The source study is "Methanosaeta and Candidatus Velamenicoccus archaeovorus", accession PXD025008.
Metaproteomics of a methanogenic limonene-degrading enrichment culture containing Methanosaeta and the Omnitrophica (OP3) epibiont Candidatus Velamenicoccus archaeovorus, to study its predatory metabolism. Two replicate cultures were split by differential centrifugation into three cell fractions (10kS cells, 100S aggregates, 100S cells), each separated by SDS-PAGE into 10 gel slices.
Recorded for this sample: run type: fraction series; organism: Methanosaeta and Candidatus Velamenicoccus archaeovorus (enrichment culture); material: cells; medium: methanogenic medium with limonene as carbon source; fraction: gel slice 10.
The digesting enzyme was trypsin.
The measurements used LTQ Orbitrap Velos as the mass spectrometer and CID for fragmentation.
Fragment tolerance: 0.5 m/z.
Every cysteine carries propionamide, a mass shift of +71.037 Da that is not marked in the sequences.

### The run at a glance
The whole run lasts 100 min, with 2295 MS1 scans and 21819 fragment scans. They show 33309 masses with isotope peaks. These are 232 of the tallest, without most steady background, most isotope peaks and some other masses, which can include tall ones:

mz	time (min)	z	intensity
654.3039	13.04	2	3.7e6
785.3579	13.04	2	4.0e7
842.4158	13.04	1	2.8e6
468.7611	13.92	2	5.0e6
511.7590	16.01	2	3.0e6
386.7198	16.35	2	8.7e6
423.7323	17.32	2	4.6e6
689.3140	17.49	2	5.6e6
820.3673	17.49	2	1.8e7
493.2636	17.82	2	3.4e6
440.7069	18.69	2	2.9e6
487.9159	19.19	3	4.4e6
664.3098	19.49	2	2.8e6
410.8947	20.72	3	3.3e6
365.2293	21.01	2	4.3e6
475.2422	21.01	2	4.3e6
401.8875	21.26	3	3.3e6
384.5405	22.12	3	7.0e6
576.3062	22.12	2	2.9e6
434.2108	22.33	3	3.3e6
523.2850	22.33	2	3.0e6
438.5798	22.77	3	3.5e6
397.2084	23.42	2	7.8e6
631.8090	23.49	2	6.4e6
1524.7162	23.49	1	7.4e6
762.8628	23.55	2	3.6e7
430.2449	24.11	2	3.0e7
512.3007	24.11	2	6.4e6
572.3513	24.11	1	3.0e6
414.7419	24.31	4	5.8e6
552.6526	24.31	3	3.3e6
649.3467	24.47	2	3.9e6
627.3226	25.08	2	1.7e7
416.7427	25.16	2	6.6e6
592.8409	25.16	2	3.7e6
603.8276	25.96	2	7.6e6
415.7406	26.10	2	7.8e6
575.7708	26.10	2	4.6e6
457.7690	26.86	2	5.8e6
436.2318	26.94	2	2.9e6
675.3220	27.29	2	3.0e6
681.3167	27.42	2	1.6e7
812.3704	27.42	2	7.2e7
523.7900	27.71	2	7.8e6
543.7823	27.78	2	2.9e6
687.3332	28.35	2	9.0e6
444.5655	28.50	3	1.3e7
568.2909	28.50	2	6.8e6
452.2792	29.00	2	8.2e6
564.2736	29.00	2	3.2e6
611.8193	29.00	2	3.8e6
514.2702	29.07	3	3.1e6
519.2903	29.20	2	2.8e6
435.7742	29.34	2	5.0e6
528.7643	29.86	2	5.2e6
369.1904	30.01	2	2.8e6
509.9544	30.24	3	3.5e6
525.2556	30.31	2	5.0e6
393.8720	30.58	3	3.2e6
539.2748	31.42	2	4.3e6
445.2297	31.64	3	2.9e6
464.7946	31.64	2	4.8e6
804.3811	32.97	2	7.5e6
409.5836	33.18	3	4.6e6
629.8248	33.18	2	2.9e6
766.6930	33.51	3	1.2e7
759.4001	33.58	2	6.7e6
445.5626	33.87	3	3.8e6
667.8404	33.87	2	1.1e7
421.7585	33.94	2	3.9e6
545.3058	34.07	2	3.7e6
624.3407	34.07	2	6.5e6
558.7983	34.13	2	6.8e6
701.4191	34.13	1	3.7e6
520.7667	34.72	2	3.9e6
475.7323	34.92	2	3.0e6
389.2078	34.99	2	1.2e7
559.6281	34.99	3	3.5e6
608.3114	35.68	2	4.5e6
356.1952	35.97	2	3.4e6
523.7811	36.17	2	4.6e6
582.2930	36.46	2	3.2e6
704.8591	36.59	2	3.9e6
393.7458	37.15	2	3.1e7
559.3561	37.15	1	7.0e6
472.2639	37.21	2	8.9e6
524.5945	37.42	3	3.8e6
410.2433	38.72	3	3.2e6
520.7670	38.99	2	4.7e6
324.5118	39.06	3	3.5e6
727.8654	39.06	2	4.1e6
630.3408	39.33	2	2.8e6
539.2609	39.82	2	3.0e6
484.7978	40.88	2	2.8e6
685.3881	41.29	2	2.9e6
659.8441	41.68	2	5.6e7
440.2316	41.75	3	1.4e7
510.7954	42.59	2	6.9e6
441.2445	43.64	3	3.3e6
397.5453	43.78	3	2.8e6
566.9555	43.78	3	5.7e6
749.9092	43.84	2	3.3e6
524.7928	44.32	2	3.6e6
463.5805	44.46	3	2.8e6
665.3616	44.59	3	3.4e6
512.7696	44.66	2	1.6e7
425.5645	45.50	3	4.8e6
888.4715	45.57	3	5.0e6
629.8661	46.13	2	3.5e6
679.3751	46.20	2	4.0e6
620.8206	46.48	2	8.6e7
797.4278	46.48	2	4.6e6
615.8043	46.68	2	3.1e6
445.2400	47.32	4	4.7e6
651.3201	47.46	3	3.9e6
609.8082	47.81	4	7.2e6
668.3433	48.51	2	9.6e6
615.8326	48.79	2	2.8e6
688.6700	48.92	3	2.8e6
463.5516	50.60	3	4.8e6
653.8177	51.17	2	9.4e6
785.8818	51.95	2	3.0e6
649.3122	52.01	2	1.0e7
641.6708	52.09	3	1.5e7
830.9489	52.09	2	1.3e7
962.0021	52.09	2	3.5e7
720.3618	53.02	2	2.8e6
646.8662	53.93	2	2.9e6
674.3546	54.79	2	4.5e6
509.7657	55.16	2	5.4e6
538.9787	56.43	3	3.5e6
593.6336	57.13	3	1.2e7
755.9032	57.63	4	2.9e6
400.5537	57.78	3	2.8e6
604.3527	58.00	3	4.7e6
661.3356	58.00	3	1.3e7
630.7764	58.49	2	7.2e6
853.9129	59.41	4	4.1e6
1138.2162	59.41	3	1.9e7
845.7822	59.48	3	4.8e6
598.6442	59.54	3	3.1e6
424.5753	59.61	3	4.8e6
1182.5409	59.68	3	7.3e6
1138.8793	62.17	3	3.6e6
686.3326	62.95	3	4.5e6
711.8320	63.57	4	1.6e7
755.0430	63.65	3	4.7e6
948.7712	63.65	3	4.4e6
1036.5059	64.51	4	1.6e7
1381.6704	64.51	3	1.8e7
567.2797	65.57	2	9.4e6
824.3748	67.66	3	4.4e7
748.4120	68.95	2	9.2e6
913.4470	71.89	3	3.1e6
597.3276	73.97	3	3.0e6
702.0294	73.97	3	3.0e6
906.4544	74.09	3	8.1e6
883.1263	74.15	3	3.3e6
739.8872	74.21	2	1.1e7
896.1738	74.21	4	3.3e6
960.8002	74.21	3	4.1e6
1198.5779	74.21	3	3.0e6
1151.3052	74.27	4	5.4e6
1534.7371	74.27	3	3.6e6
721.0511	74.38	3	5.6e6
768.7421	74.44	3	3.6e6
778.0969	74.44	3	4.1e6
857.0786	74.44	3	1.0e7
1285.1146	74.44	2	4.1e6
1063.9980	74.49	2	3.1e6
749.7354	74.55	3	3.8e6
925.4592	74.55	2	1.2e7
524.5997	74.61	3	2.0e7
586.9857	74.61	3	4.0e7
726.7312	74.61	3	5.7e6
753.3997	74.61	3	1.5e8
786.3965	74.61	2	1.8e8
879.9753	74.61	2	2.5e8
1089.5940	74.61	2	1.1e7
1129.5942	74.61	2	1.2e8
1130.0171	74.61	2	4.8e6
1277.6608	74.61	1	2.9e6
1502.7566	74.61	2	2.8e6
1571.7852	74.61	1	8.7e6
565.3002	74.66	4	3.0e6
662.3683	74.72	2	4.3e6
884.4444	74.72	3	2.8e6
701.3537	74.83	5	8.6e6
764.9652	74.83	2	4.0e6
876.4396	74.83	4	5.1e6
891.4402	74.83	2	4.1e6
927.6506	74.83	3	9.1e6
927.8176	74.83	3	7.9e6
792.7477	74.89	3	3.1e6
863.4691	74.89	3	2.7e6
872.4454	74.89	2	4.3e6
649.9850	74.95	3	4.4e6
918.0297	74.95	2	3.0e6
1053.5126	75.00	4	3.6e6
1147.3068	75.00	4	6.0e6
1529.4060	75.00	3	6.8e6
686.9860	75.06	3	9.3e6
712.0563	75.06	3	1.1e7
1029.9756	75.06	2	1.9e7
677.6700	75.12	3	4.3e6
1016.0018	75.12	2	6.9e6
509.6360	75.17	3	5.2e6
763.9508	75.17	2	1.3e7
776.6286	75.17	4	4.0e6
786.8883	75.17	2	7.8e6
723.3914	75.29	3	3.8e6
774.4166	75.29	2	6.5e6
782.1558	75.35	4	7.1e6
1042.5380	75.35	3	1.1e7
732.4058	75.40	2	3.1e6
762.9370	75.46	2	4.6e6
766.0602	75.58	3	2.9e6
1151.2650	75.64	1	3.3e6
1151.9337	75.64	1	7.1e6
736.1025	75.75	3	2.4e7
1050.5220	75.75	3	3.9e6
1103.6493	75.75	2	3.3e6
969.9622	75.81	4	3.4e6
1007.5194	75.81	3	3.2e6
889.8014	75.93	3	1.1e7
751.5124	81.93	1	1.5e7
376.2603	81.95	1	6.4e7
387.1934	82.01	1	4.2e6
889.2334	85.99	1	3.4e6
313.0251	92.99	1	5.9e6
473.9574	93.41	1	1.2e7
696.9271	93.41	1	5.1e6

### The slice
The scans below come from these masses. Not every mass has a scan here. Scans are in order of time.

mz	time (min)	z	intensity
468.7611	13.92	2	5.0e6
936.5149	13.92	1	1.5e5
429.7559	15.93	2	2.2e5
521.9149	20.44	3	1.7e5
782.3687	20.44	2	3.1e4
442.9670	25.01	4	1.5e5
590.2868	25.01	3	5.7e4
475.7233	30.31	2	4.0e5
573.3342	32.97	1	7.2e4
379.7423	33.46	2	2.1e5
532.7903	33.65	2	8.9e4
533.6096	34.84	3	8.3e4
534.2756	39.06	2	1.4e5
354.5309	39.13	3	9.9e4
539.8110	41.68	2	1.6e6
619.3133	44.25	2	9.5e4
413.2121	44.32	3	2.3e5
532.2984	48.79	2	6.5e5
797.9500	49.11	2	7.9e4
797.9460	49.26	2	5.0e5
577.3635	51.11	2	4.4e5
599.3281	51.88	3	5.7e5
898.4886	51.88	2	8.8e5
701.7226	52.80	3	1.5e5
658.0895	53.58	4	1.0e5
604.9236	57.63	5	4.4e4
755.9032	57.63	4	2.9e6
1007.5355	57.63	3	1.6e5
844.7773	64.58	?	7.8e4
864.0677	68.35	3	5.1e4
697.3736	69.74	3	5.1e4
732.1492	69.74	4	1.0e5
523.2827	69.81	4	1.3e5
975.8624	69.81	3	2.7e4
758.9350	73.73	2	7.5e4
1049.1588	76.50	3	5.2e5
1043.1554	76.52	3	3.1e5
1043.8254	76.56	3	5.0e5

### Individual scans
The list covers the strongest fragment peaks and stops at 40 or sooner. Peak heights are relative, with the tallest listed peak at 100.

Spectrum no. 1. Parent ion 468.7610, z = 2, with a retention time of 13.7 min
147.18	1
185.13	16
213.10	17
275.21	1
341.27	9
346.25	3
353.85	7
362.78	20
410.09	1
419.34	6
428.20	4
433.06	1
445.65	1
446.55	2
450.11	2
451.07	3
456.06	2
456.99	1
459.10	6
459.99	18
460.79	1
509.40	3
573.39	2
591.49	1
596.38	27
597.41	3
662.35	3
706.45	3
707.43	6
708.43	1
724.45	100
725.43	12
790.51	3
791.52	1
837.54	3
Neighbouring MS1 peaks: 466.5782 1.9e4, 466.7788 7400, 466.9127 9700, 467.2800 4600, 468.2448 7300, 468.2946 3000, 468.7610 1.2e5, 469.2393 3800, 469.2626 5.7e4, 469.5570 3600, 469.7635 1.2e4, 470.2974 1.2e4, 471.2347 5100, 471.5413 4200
Match: VIQSYAQK (0.99)
Peak identities:
147.18 → y1
185.13 → a2
213.10 → b2
275.21 → y2
341.27 → b3
346.25 → y3
353.85 → y6-H2O^2+
362.78 → y6^2+
419.34 → y7^2+
428.20 → b4
459.99 → p-H2O^2+
509.40 → y4
573.39 → b5-H2O
596.38 → y5
597.41 → y5 isotope
662.35 → b6
706.45 → y6-H2O
707.43 → y6-NH3
708.43 → y6-NH3 isotope
724.45 → y6
725.43 → y6 isotope
790.51 → b7
791.52 → b7 isotope
837.54 → y7

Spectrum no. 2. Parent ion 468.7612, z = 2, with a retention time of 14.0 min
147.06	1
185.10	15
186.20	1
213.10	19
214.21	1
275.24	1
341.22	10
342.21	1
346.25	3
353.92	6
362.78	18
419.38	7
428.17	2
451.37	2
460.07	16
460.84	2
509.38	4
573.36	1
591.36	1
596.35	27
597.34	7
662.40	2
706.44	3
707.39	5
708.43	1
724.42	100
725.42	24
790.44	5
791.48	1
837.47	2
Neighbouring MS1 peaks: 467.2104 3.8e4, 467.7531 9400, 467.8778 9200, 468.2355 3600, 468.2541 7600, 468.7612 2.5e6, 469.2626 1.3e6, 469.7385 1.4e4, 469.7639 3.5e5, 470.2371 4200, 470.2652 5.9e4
The same precursor as scan 1 and at about the same time. The peaks in common include that scan's b7, y2, y3, y4, y5, y6, y6^2+ and y7^2+.
Match: VIQSYAQK (0.99)
Peak identities:
185.10 → a2
213.10 → b2
275.24 → y2
341.22 → b3
346.25 → y3
353.92 → y6-H2O^2+
362.78 → y6^2+
419.38 → y7^2+
428.17 → b4
460.07 → p-H2O^2+
509.38 → y4
573.36 → b5-H2O
591.36 → b5
596.35 → y5
597.34 → y5 isotope
662.40 → b6
706.44 → y6-H2O
707.39 → y6-NH3
708.43 → y6-NH3 isotope
724.42 → y6
725.42 → y6 isotope
790.44 → b7
791.48 → b7 isotope

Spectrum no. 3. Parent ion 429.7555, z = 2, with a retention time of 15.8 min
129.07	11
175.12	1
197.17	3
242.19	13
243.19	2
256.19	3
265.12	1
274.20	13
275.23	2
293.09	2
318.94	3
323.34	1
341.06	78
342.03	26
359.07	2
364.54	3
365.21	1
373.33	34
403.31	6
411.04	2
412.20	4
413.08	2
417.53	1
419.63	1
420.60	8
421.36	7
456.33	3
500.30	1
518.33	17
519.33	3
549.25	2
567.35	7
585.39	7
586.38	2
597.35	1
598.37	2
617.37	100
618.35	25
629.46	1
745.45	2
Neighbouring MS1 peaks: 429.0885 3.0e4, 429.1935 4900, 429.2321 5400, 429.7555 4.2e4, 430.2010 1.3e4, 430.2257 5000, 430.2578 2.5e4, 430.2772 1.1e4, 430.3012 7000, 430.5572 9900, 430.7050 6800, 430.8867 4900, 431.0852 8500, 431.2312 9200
Match: IKVDEVR (0.99)
Peak identities:
175.12 → y1
242.19 → b2
256.19 → y2-H2O
274.20 → y2
373.33 → y6^2+
403.31 → y3
456.33 → b4
518.33 → y4
519.33 → y4 isotope
567.35 → b5-H2O
585.39 → b5
586.38 → b5 isotope
617.37 → y5
618.35 → y5 isotope
745.45 → y6

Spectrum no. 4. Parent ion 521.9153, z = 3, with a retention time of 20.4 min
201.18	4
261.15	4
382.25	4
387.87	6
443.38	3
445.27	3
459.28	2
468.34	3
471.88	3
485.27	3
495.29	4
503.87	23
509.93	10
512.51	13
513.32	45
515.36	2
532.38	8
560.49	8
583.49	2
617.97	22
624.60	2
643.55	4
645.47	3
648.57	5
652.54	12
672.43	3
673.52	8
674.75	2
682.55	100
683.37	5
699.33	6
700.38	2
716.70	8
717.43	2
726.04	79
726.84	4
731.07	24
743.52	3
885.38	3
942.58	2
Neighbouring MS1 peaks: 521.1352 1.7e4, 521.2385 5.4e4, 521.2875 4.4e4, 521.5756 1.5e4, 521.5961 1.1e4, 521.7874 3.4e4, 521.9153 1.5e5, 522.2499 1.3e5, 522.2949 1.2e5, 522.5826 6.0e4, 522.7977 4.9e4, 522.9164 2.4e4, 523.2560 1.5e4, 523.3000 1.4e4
Match: LSEDIACEQKDNK (0.99)
Peak identities:
201.18 → b2
261.15 → y2
445.27 → b4
468.34 → y7^2+
503.87 → y8^2+
560.49 → y9^2+
617.97 → y10^2+
652.54 → b11^2+
682.55 → y11^2+
726.04 → y12^2+

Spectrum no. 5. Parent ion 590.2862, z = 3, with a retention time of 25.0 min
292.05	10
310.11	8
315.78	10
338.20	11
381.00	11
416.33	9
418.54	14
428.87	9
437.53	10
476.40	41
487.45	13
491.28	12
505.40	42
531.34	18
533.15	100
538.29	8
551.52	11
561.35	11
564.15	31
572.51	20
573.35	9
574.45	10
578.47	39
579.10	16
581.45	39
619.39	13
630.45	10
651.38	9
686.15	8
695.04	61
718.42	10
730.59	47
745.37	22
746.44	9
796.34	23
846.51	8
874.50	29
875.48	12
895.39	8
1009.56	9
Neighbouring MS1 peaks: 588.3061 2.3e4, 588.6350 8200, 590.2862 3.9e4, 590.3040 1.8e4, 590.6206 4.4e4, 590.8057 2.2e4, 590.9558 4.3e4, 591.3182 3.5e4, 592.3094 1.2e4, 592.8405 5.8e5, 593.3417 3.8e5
Match: GDHAGTEGAVEDVDIKR (0.99)
Peak identities:
292.05 → b3-H2O
310.11 → b3
315.78 → y5^2+
416.33 → y3
487.45 → y8^2+ or y14^3+
531.34 → y4
533.15 → y15^3+
551.52 → y10^2+
561.35 → b12-H2O^2+
630.45 → y5
695.04 → y13^2+
730.59 → y14^2+
745.37 → y6
746.44 → y6 isotope
796.34 → b9
874.50 → y7
875.48 → y7 isotope
895.39 → b10

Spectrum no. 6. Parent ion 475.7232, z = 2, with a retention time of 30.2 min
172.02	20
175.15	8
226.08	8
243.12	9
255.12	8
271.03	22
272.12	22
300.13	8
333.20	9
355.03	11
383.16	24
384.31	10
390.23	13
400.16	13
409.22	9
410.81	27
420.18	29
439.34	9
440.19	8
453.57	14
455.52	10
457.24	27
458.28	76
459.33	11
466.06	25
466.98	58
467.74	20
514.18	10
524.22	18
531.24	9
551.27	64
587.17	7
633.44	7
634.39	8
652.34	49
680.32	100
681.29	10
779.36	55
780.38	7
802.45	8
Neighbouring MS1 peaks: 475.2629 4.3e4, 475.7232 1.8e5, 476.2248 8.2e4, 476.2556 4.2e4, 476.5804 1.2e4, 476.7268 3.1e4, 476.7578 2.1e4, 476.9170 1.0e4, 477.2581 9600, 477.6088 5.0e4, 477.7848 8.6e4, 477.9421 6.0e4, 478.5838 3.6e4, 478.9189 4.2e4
Match: unidentified

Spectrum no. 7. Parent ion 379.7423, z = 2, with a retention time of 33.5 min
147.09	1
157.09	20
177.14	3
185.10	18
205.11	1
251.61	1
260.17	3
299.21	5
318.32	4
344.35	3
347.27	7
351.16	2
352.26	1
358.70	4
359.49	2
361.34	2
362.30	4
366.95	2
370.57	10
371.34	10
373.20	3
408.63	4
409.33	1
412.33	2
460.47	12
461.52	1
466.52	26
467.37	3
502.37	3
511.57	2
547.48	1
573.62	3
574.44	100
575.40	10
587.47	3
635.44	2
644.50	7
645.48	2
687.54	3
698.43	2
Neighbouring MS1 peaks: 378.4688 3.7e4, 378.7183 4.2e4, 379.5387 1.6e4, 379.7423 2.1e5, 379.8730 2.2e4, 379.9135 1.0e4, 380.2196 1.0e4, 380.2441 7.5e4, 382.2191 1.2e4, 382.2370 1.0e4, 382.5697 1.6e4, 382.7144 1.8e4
Match: ALNISLK (0.99)
Peak identities:
157.09 → a2
185.10 → b2
260.17 → y2
299.21 → b3
344.35 → y6^2+
347.27 → y3
370.57 → p-H2O^2+
412.33 → b4
460.47 → y4
461.52 → y4 isotope
574.44 → y5
575.40 → y5 isotope
687.54 → y6

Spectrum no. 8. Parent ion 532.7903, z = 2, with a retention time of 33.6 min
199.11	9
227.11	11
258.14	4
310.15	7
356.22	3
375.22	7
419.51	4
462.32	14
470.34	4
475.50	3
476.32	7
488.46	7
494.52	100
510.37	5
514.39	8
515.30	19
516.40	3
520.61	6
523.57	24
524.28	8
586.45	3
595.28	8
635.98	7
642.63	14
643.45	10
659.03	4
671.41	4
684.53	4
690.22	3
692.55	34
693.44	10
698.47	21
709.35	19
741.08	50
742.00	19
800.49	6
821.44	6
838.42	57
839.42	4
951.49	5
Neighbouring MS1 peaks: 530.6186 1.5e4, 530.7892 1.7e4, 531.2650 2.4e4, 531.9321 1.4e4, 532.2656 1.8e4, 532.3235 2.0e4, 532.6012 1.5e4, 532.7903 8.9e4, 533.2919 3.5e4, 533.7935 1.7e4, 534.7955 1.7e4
Match: ILENGYSIR (0.99)
Peak identities:
199.11 → a2
227.11 → b2
356.22 → b3
375.22 → y3
470.34 → b4
476.32 → y8^2+
510.37 → b5-NH3
523.57 → p-H2O^2+
595.28 → y5
690.22 → b6
709.35 → y6
821.44 → y7-NH3
838.42 → y7
839.42 → y7 isotope
951.49 → y8

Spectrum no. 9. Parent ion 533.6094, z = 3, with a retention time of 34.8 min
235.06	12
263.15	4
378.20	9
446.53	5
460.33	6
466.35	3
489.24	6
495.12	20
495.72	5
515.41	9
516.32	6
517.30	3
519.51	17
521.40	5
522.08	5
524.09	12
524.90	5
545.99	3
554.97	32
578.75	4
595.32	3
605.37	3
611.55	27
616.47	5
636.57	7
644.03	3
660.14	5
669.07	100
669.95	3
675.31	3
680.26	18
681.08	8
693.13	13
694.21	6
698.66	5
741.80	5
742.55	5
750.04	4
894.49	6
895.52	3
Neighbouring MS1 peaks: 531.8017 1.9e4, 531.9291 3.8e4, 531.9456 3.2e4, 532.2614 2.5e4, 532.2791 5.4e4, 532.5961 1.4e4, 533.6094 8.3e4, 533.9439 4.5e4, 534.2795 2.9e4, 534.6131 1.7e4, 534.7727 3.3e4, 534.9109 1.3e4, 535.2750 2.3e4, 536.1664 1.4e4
Match: DFDLASQKVEYKR (0.99)
Peak identities:
235.06 → a2
263.15 → b2
378.20 → b3
466.35 → y3
519.51 → y8^2+
554.97 → y9^2+
595.32 → y4
611.55 → y10^2+
669.07 → y11^2+
742.55 → y12^2+

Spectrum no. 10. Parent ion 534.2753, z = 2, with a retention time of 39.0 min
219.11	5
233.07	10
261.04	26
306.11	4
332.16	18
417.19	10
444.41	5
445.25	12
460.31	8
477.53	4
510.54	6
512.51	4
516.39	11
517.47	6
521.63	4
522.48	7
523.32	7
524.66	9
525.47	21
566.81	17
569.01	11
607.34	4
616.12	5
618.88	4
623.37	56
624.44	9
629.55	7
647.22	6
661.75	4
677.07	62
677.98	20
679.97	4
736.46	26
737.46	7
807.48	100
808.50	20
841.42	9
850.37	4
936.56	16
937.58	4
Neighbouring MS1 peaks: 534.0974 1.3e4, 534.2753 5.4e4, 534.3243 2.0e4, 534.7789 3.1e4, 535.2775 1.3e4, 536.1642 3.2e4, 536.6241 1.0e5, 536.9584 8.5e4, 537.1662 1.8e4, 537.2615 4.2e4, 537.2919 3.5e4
Match: MEAIYLEAK (0.99)
Peak identities:
233.07 → a2
261.04 → b2
332.16 → b3
445.25 → b4
460.31 → y4
525.47 → p-H2O^2+
623.37 → y5
624.44 → y5 isotope
736.46 → y6
737.46 → y6 isotope
807.48 → y7
808.50 → y7 isotope
850.37 → b7
936.56 → y8
937.58 → y8 isotope

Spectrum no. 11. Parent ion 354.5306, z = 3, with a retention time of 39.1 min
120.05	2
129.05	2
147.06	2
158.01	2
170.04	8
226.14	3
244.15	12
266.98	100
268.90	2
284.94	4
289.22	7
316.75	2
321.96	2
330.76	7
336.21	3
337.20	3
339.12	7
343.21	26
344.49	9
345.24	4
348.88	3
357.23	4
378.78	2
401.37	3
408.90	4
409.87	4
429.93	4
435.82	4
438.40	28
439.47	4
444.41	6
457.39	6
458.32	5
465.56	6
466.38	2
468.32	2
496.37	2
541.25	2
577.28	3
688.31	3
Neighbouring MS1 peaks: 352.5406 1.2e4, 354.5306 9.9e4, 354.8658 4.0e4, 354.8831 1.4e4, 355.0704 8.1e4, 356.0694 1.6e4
Match: WKDFQLPK (0.99)
Peak identities:
120.05 → Imm-F
129.05 → y1-H2O
147.06 → y1
226.14 → y2-H2O
244.15 → y2
289.22 → b4^2+
344.49 → b5-H2O^2+
357.23 → y3
438.40 → y7^2+
577.28 → b4

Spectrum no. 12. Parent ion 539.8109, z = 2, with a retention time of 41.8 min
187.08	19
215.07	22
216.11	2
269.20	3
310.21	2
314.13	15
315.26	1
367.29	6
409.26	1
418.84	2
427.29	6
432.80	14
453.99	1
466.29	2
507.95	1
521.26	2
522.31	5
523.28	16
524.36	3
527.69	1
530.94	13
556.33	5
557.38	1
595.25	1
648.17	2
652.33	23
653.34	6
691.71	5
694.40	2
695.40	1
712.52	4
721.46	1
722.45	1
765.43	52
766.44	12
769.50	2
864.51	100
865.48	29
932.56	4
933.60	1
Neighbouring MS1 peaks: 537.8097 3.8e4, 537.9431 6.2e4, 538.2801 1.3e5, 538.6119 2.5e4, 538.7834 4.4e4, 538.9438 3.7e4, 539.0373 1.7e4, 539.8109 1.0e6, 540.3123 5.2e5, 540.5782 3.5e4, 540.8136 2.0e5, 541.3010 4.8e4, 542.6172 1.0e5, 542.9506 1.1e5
Match: TLVIEGVGYK (0.99)
Peak identities:
187.08 → a2
215.07 → b2
310.21 → y2
314.13 → b3
367.29 → y3
409.26 → b4-H2O
427.29 → b4
432.80 → y8^2+
466.29 → y4
523.28 → y5
524.36 → y5 isotope
530.94 → p-H2O^2+
556.33 → b5
557.38 → b5 isotope
652.33 → y6
653.34 → y6 isotope
694.40 → b7-H2O
695.40 → b7-H2O isotope
712.52 → b7
765.43 → y7
766.44 → y7 isotope
769.50 → b8
864.51 → y8
865.48 → y8 isotope
932.56 → b9
933.60 → b9 isotope

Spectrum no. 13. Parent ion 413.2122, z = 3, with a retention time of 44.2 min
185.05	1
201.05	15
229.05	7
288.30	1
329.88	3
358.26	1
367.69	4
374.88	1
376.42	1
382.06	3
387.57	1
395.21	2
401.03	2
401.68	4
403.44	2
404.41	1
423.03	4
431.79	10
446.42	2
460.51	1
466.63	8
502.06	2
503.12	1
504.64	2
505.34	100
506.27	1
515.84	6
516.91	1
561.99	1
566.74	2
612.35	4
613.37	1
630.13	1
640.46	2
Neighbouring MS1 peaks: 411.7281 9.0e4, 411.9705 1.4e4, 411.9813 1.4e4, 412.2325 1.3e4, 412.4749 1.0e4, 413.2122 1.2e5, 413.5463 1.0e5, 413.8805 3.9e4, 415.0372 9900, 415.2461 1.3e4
Match: DLFQSADWKK (0.98)
Peak identities:
201.05 → a2
229.05 → b2
367.69 → y6^2+
431.79 → y7^2+
505.34 → y8^2+

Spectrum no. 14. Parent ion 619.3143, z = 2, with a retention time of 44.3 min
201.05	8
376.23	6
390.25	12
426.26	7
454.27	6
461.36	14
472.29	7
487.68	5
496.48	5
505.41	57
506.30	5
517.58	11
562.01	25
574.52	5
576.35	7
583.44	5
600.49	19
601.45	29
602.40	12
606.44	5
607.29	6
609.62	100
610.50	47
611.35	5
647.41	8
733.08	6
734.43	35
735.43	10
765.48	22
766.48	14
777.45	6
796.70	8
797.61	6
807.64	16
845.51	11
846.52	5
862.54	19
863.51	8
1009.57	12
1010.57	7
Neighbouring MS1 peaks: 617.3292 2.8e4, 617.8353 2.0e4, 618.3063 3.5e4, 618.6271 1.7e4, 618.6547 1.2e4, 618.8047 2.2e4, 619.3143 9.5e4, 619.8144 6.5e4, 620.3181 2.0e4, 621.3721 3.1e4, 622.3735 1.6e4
Match: DLFQSADWKK (0.99)
Peak identities:
201.05 → a2
376.23 → b3
461.36 → y3
505.41 → y8^2+
562.01 → y9^2+
576.35 → y4
647.41 → y5
734.43 → y6
735.43 → y6 isotope
777.45 → b7
845.51 → y7-NH3
846.52 → y7-NH3 isotope
862.54 → y7
863.51 → y7 isotope
1009.57 → y8
1010.57 → y8 isotope

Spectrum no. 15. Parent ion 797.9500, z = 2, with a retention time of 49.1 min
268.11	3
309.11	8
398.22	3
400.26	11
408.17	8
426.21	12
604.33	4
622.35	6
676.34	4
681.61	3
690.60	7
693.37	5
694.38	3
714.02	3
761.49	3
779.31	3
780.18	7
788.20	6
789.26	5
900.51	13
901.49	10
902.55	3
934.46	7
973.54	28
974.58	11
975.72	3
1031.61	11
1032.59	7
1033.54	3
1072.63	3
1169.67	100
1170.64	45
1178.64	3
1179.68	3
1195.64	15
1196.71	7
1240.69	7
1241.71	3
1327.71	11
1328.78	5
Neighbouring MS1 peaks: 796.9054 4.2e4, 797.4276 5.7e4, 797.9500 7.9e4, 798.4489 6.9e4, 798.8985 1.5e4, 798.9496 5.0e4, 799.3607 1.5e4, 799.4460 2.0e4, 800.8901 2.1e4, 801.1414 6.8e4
Match: PAVSAPVPDYVVPGVK (0.90)
Peak identities:
268.11 → b3
398.22 → a5
400.26 → y4
408.17 → b5-H2O
426.21 → b5
604.33 → b7-H2O
622.35 → b7
714.02 → y14^2+
761.49 → y7
973.54 → y9
974.58 → y9 isotope
1072.63 → y10
1169.67 → y11
1170.64 → y11 isotope
1178.64 → b12-NH3
1179.68 → b12-NH3 isotope
1195.64 → b12
1196.71 → b12 isotope
1240.69 → y12
1241.71 → y12 isotope
1327.71 → y13
1328.78 → y13 isotope

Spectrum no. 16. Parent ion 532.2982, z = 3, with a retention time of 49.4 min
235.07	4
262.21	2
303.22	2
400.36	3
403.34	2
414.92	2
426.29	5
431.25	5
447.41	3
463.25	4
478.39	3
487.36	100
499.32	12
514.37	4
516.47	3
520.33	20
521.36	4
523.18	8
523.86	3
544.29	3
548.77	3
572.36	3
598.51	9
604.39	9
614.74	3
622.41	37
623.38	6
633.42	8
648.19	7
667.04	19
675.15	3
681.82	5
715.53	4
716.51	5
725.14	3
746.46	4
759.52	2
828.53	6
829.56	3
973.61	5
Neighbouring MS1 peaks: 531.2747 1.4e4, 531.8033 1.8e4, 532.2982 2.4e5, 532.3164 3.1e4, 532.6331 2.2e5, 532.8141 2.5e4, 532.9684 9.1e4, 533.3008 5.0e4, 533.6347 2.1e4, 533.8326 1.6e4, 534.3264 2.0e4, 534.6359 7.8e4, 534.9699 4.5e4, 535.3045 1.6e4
Same neutral mass as scan 15, at another charge and at about the same time. Recurring here: scan 15's b5, b7, y4 and y9.
Match: PAVSAPVPDYVVPGVK (0.90)
Peak identities:
303.22 → y3
400.36 → y4
426.29 → b5
487.36 → y9^2+
499.32 → y5 or b10^2+
598.51 → y6 or b12^2+
604.39 → b7-H2O
622.41 → b7
623.38 → b7 isotope
725.14 → b15^2+
973.61 → y9

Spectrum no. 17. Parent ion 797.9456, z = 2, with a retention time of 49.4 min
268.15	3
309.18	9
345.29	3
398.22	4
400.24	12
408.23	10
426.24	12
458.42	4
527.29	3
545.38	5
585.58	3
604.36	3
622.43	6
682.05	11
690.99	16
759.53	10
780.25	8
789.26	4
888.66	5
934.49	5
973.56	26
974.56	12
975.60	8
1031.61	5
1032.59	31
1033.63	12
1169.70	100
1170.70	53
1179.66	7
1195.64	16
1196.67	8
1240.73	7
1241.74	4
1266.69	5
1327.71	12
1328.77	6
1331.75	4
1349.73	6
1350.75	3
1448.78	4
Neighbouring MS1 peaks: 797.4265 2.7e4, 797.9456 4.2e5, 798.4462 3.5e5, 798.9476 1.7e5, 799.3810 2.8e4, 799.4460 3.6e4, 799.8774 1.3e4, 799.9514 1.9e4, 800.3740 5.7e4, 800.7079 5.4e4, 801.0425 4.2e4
The same neutral mass as scan 16, in a different charge state and at about the same time. Recurring here: that scan's b5, b7, y4 and y9.
Match: PAVSAPVPDYVVPGVK (0.90)
Peak identities:
268.15 → b3
398.22 → a5
400.24 → y4
408.23 → b5-H2O
426.24 → b5
585.58 → y11^2+
604.36 → b7-H2O
622.43 → b7
973.56 → y9
974.56 → y9 isotope
1169.70 → y11
1170.70 → y11 isotope
1195.64 → b12
1196.67 → b12 isotope
1240.73 → y12
1241.74 → y12 isotope
1327.71 → y13
1328.77 → y13 isotope
1331.75 → b14-H2O
1349.73 → b14
1350.75 → b14 isotope
1448.78 → b15

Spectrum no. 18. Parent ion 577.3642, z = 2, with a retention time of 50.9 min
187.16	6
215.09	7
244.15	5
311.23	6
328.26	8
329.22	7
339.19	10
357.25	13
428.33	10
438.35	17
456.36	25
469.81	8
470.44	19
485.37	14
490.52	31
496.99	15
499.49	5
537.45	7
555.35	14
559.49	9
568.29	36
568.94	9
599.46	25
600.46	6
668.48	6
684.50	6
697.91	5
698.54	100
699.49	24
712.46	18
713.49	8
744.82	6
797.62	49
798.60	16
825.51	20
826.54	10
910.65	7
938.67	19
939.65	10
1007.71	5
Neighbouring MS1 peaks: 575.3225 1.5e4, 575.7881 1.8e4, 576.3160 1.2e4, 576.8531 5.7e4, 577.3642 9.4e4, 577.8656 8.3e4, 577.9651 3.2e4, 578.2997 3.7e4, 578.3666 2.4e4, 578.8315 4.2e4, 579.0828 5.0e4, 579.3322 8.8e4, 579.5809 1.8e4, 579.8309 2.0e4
Match: VGSLVVEPLLK (0.99)
Peak identities:
244.15 → b3
339.19 → b4-H2O
357.25 → b4
428.33 → a5
438.35 → b5-H2O
456.36 → b5
470.44 → y4
490.52 → y9-H2O^2+
499.49 → y9^2+
537.45 → b6-H2O
555.35 → b6
568.29 → p-H2O^2+
599.46 → y5
600.46 → y5 isotope
684.50 → b7
698.54 → y6
699.49 → y6 isotope
797.62 → y7
798.60 → y7 isotope
910.65 → y8
1007.71 → b10

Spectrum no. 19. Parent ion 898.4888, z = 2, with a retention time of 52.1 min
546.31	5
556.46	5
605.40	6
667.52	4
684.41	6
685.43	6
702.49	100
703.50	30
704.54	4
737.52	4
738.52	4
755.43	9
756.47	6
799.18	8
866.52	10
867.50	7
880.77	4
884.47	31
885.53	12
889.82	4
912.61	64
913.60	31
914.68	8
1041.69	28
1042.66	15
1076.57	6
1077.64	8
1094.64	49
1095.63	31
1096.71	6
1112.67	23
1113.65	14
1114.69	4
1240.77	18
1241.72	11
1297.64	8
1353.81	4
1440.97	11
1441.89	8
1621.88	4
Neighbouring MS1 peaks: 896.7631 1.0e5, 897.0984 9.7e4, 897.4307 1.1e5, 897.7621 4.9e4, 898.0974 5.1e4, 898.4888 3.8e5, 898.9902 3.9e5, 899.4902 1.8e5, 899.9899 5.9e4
Match: AQGVSLQAEPLPPGLYR (0.99)
Peak identities:
556.46 → b6
605.40 → y5
667.52 → b7-NH3
702.49 → y6
703.50 → y6 isotope
737.52 → b8-H2O
738.52 → b8-NH3
755.43 → b8
756.47 → b8 isotope
799.18 → y15^2+
866.52 → b9-H2O
884.47 → b9
885.53 → b9 isotope
912.61 → y8
913.60 → y8 isotope
1041.69 → y9
1042.66 → y9 isotope
1076.57 → b11-H2O
1077.64 → b11-NH3
1094.64 → b11
1095.63 → b11 isotope
1112.67 → y10
1113.65 → y10 isotope
1240.77 → y11
1241.72 → y11 isotope
1353.81 → y12
1440.97 → y13
1621.88 → b16

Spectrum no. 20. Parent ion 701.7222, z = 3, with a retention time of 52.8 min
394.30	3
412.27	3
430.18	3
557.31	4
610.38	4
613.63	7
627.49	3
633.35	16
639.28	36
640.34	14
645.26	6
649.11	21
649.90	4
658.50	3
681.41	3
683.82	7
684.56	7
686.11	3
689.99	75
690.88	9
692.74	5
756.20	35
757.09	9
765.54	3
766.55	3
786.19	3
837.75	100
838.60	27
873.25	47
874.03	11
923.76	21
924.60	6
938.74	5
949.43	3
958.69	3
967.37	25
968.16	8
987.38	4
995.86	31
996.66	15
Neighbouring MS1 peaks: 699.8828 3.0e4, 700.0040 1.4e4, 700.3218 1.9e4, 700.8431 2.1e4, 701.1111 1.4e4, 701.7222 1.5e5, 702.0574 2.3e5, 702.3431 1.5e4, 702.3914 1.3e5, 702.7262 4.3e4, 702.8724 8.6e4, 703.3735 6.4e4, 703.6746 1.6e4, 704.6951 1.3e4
Match: IGSTAYDVANSASRPVLILR (0.90)
Peak identities:
412.27 → b5-H2O
430.18 → b5
649.11 → y12^2+
756.20 → y14^2+
837.75 → y15^2+
873.25 → y16^2+
923.76 → y17^2+
967.37 → y18^2+
995.86 → y19^2+

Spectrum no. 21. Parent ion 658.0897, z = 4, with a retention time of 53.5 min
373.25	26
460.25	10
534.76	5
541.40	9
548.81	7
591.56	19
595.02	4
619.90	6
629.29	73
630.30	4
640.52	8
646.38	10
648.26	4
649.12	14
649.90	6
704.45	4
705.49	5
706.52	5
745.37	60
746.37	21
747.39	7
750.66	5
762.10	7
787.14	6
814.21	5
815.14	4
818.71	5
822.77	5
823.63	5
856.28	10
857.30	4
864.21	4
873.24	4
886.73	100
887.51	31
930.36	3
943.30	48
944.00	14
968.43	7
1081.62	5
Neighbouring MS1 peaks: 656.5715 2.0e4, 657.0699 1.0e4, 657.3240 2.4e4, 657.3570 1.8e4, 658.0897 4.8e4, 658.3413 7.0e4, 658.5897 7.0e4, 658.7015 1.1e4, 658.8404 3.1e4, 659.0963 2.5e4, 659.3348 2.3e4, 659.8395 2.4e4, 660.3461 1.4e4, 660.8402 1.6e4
Match: KGIDTTKNPIPFEMAQIPGPEM[Oxidation]AK (0.90)
Peak identities:
534.76 → b10^2+
591.56 → b16^3+ or y5
595.02 → y11^2+
629.29 → b17^3+
648.26 → y6
745.37 → y7
746.37 → y7 isotope
787.14 → b14^2+
886.73 → y16^2+ or b16^2+
943.30 → b17^2+ or y17^2+
968.43 → y9-H2O

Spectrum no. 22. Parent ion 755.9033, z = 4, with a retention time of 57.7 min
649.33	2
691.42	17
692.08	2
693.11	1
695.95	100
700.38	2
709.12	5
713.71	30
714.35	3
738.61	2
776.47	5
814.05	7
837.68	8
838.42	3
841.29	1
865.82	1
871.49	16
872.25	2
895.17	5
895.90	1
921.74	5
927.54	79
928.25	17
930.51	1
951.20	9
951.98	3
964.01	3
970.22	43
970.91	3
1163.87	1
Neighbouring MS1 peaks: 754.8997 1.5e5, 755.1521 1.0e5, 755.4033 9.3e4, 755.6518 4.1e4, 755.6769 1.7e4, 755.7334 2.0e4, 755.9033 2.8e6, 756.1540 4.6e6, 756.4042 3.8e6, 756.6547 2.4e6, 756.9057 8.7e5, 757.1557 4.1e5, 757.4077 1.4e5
Match: IGAPATAIIDTAGAEKADLIVVGSHGESGATK (0.90)
Peak identities:
649.33 → y7
738.61 → y23^3+
814.05 → y25^3+
837.68 → y26^3+
871.49 → y27^3+
927.54 → y29^3+
951.20 → y30^3+
970.22 → y31^3+

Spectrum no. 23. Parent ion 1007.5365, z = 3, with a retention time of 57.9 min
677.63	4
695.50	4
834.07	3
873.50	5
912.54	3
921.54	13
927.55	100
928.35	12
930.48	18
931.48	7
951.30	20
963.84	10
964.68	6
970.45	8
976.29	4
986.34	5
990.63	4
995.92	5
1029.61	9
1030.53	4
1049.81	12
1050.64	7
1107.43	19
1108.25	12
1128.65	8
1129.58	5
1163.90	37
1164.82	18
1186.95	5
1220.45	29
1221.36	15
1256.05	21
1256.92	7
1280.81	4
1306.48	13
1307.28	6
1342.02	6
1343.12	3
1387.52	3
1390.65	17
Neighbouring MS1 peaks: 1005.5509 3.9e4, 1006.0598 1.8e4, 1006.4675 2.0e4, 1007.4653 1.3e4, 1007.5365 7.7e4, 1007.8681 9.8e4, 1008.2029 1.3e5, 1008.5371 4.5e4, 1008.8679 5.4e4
Match: IGAPATAIIDTAGAEKADLIVVGSHGESGATK (0.99)
Peak identities:
695.50 → b8
834.07 → b18^2+
873.50 → y9
912.54 → y10-H2O
927.55 → y29^3+
930.48 → y10
931.48 → y10 isotope
951.30 → y30^3+
963.84 → y20^2+
1029.61 → y11
1030.53 → y11 isotope
1049.81 → y22^2+
1107.43 → y23^2+
1128.65 → y12
1129.58 → y12 isotope
1163.90 → y24^2+
1186.95 → b25^2+
1220.45 → y25^2+
1256.05 → y26^2+
1306.48 → y27^2+
1342.02 → y28^2+
1387.52 → b30^2+
1390.65 → y29^2+

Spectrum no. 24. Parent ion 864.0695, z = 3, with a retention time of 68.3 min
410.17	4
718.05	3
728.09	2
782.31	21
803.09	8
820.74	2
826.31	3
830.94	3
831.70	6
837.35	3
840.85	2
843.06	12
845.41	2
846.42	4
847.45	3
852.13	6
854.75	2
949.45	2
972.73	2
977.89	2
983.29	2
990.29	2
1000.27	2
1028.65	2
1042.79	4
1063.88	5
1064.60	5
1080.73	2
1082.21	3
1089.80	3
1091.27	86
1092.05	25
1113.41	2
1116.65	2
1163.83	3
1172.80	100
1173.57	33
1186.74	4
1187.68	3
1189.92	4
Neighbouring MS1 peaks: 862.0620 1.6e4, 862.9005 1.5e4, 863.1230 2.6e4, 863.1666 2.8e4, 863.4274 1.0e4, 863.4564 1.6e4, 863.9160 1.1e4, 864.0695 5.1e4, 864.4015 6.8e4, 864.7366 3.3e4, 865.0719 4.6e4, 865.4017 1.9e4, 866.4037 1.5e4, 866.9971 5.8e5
Match: VM[Oxidation]YPEEFEDLDLEKEGNEIFK (0.90)
Peak identities:
410.17 → b3
718.05 → y12^2+
782.31 → y19^3+
977.89 → y16^2+
1091.27 → y18^2+
1172.80 → y19^2+

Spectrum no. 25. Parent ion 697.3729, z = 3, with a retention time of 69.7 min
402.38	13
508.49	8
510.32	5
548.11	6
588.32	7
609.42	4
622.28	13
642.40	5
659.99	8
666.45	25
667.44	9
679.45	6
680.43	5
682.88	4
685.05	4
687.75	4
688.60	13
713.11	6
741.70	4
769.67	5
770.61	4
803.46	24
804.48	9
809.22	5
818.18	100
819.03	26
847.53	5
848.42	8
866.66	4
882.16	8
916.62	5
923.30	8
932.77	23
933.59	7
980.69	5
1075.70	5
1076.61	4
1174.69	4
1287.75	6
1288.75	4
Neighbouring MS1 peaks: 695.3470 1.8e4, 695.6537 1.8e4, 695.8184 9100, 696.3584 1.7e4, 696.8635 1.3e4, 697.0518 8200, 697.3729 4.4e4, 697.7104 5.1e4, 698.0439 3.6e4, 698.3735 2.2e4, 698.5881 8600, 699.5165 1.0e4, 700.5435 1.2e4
Match: LLTKPFMEDVIHGVFSTR (0.99)
Peak identities:
402.38 → y7^2+
508.49 → y9^2+
510.32 → y4
609.42 → y5
622.28 → y16^3+
659.99 → y17^3+
666.45 → y6
667.44 → y6 isotope
713.11 → b12^2+
741.70 → b13^2+
769.67 → y13^2+
803.46 → y7
804.48 → y7 isotope
818.18 → y14^2+
882.16 → y15^2+
916.62 → y8
932.77 → y16^2+
1075.70 → b9
1076.61 → b9 isotope
1174.69 → b10
1287.75 → b11
1288.75 → b11 isotope

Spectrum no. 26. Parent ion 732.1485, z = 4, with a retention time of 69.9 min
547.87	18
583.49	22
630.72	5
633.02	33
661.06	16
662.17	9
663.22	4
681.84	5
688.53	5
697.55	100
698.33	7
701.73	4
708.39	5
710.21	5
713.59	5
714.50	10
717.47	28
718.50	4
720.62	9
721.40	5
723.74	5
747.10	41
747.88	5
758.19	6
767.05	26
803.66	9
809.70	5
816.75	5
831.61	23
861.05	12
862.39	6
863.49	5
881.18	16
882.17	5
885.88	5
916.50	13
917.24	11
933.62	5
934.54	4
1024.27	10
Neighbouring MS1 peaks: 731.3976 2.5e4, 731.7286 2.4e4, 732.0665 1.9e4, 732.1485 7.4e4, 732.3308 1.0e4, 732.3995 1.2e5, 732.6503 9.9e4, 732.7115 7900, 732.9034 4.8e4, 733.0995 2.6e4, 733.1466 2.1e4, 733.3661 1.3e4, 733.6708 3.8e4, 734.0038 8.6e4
Match: TGLDLATKYELDLVEVAPQVKPPVCR (0.90)
Peak identities:
547.87 → y9^2+
583.49 → y10^2+
633.02 → y11^2+
661.06 → b12^2+
697.55 → y12^2+
717.47 → b13^2+
747.10 → y13^2+
767.05 → b14^2+
803.66 → y14^2+
831.61 → b15^2+
861.05 → y15^2+
881.18 → b16^2+
916.50 → b17^2+

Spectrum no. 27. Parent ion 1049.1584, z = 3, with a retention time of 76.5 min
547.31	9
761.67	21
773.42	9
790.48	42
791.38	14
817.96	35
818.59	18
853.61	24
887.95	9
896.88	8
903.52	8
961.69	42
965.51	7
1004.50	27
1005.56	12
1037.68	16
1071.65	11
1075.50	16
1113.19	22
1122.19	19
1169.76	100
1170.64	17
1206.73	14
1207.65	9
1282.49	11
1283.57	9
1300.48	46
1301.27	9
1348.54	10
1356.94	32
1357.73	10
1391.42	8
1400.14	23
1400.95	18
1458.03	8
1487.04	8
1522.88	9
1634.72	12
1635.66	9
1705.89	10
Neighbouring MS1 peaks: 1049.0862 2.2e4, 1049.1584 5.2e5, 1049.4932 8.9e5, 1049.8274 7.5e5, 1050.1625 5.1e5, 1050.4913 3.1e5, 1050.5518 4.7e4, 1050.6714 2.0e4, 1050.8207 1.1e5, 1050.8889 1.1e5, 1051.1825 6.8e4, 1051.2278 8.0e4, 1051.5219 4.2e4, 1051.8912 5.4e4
Match: M[Oxidation]GPGIMNTFTDTPAAIASFMATLNEISDGR (0.50) / MGPGIM[Oxidation]NTFTDTPAAIASFMATLNEISDGR (0.40)
Peak identities, taking the likeliest candidate:
547.31 → y5
761.67 → b15^2+
773.42 → y7-NH3
790.48 → y7
791.38 → y7 isotope
817.96 → b16^2+
853.61 → b17^2+
887.95 → b18-H2O^2+
896.88 → b18^2+
903.52 → y8
961.69 → b19-H2O^2+
965.51 → b9
1004.50 → y9
1005.56 → y9 isotope
1071.65 → b21^2+
1075.50 → y10
1113.19 → b22-H2O^2+
1122.19 → b22^2+
1169.76 → b23-H2O^2+
1206.73 → y11
1207.65 → y11 isotope
1282.49 → b12
1283.57 → b12 isotope
1300.48 → b25^2+
1356.94 → b26^2+
1391.42 → b27-H2O^2+
1400.14 → b27^2+
1458.03 → b28^2+
1634.72 → b16
1635.66 → b16 isotope
1705.89 → b17

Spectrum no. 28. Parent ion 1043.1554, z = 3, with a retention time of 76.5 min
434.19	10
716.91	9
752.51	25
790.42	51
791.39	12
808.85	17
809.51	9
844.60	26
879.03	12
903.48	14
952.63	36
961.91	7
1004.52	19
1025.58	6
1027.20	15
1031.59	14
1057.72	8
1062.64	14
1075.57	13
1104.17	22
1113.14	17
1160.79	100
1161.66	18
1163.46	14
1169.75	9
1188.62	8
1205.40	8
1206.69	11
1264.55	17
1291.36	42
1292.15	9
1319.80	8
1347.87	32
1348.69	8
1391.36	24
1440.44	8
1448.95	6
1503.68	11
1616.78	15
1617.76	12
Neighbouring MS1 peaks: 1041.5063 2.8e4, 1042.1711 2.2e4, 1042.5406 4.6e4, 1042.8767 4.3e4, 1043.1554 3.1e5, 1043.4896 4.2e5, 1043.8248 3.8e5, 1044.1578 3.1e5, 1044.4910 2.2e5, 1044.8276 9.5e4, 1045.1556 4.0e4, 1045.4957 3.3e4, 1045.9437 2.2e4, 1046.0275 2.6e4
Match: M[Oxidation]GPGIMNT[Dehydrated]FTDTPAAIASFMATLNEISDGR (0.10) / MGPGIM[Oxidation]NTFTDT[Dehydrated]PAAIASFMATLNEISDGR (0.10) / MGPGIM[Oxidation]NTFTD[Dehydrated]TPAAIASFMATLNEISDGR (0.05) / MGPGIM[Oxidation]NT[Dehydrated]FTDTPAAIASFMATLNEISDGR (0.05)
Peak identities, taking the likeliest candidate:
434.19 → y4
716.91 → b14^2+
752.51 → b15^2+
790.42 → y7
791.39 → y7 isotope
808.85 → b16^2+
844.60 → b17^2+
879.03 → b18-H2O^2+
903.48 → y8
952.63 → b19-H2O^2+
961.91 → b19^2+
1004.52 → y9
1027.20 → b20^2+
1031.59 → y20-H2O^2+ or b10-NH3
1062.64 → b21^2+
1075.57 → y10
1104.17 → b22-H2O^2+
1113.14 → b22^2+
1160.79 → b23-H2O^2+
1163.46 → b11
1169.75 → b23^2+
1188.62 → y11-H2O
1206.69 → y11
1264.55 → b12
1291.36 → b25^2+
1319.80 → y25-H2O^2+
1347.87 → b26^2+
1391.36 → b27^2+
1448.95 → b28^2+
1503.68 → b15
1616.78 → b16
1617.76 → b16 isotope

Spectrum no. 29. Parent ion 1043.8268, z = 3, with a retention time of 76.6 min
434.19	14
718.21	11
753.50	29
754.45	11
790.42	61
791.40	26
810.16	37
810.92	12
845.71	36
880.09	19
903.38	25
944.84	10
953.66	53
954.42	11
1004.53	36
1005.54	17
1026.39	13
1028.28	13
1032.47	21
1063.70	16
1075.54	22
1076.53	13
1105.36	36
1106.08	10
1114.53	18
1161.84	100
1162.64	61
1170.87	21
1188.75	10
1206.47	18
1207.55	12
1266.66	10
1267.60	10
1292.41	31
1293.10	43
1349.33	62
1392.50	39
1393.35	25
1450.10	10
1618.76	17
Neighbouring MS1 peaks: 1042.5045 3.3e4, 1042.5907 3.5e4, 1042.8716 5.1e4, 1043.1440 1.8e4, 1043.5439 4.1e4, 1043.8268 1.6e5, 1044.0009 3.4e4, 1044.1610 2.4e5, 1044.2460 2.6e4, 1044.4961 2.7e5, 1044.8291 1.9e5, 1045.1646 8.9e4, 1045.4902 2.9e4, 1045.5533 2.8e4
Match: MGPGIMNTFTDTPAAIASFMATLNEISDGR (0.90)
Peak identities:
434.19 → y4
753.50 → b15^2+
790.42 → y7
791.40 → y7 isotope
810.16 → b16^2+
845.71 → b17^2+
880.09 → b18-H2O^2+
903.38 → y8
953.66 → b19-H2O^2+
1004.53 → y9
1005.54 → y9 isotope
1028.28 → b20^2+
1032.47 → b10-H2O
1063.70 → b21^2+
1075.54 → y10
1076.53 → y10 isotope
1105.36 → b22-H2O^2+
1161.84 → b23-H2O^2+
1170.87 → b23^2+
1266.66 → b12
1267.60 → b12 isotope
1292.41 → b25^2+
1392.50 → b27^2+
1450.10 → b28^2+
1618.76 → b16

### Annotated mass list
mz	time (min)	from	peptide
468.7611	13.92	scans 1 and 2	VIQSYAQK
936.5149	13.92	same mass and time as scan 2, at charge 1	VIQSYAQK
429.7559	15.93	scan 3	IKVDEVR
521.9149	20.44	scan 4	LSEDIACEQKDNK
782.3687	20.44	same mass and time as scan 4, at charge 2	LSEDIACEQKDNK
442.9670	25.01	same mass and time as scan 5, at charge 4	GDHAGTEGAVEDVDIKR
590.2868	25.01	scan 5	GDHAGTEGAVEDVDIKR
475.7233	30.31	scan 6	unlabelled
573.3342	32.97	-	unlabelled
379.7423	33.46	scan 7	ALNISLK
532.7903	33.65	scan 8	ILENGYSIR
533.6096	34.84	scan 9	DFDLASQKVEYKR
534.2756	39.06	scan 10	MEAIYLEAK
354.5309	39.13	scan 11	WKDFQLPK
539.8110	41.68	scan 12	TLVIEGVGYK
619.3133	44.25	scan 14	DLFQSADWKK
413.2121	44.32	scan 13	DLFQSADWKK
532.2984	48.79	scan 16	PAVSAPVPDYVVPGVK
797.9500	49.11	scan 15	PAVSAPVPDYVVPGVK
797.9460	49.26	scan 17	PAVSAPVPDYVVPGVK
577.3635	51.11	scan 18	VGSLVVEPLLK
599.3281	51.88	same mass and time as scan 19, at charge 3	AQGVSLQAEPLPPGLYR
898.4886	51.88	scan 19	AQGVSLQAEPLPPGLYR
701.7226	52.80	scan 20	IGSTAYDVANSASRPVLILR
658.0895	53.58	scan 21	KGIDTTKNPIPFEMAQIPGPEM[Oxidation]AK
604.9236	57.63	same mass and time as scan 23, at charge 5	IGAPATAIIDTAGAEKADLIVVGSHGESGATK
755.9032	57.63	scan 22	IGAPATAIIDTAGAEKADLIVVGSHGESGATK
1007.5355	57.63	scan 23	IGAPATAIIDTAGAEKADLIVVGSHGESGATK
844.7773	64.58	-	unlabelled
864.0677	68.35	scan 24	VM[Oxidation]YPEEFEDLDLEKEGNEIFK
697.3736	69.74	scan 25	LLTKPFMEDVIHGVFSTR
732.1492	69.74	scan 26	TGLDLATKYELDLVEVAPQVKPPVCR
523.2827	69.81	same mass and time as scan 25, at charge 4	LLTKPFMEDVIHGVFSTR
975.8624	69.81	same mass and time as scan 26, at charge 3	TGLDLATKYELDLVEVAPQVKPPVCR
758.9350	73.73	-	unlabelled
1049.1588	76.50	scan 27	M[Oxidation]GPGIMNTFTDTPAAIASFMATLNEISDGR (site uncertain)
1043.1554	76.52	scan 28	M[Oxidation]GPGIMNT[Dehydrated]FTDTPAAIASFMATLNEISDGR (only a guess)
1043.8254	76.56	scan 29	MGPGIMNTFTDTPAAIASFMATLNEISDGR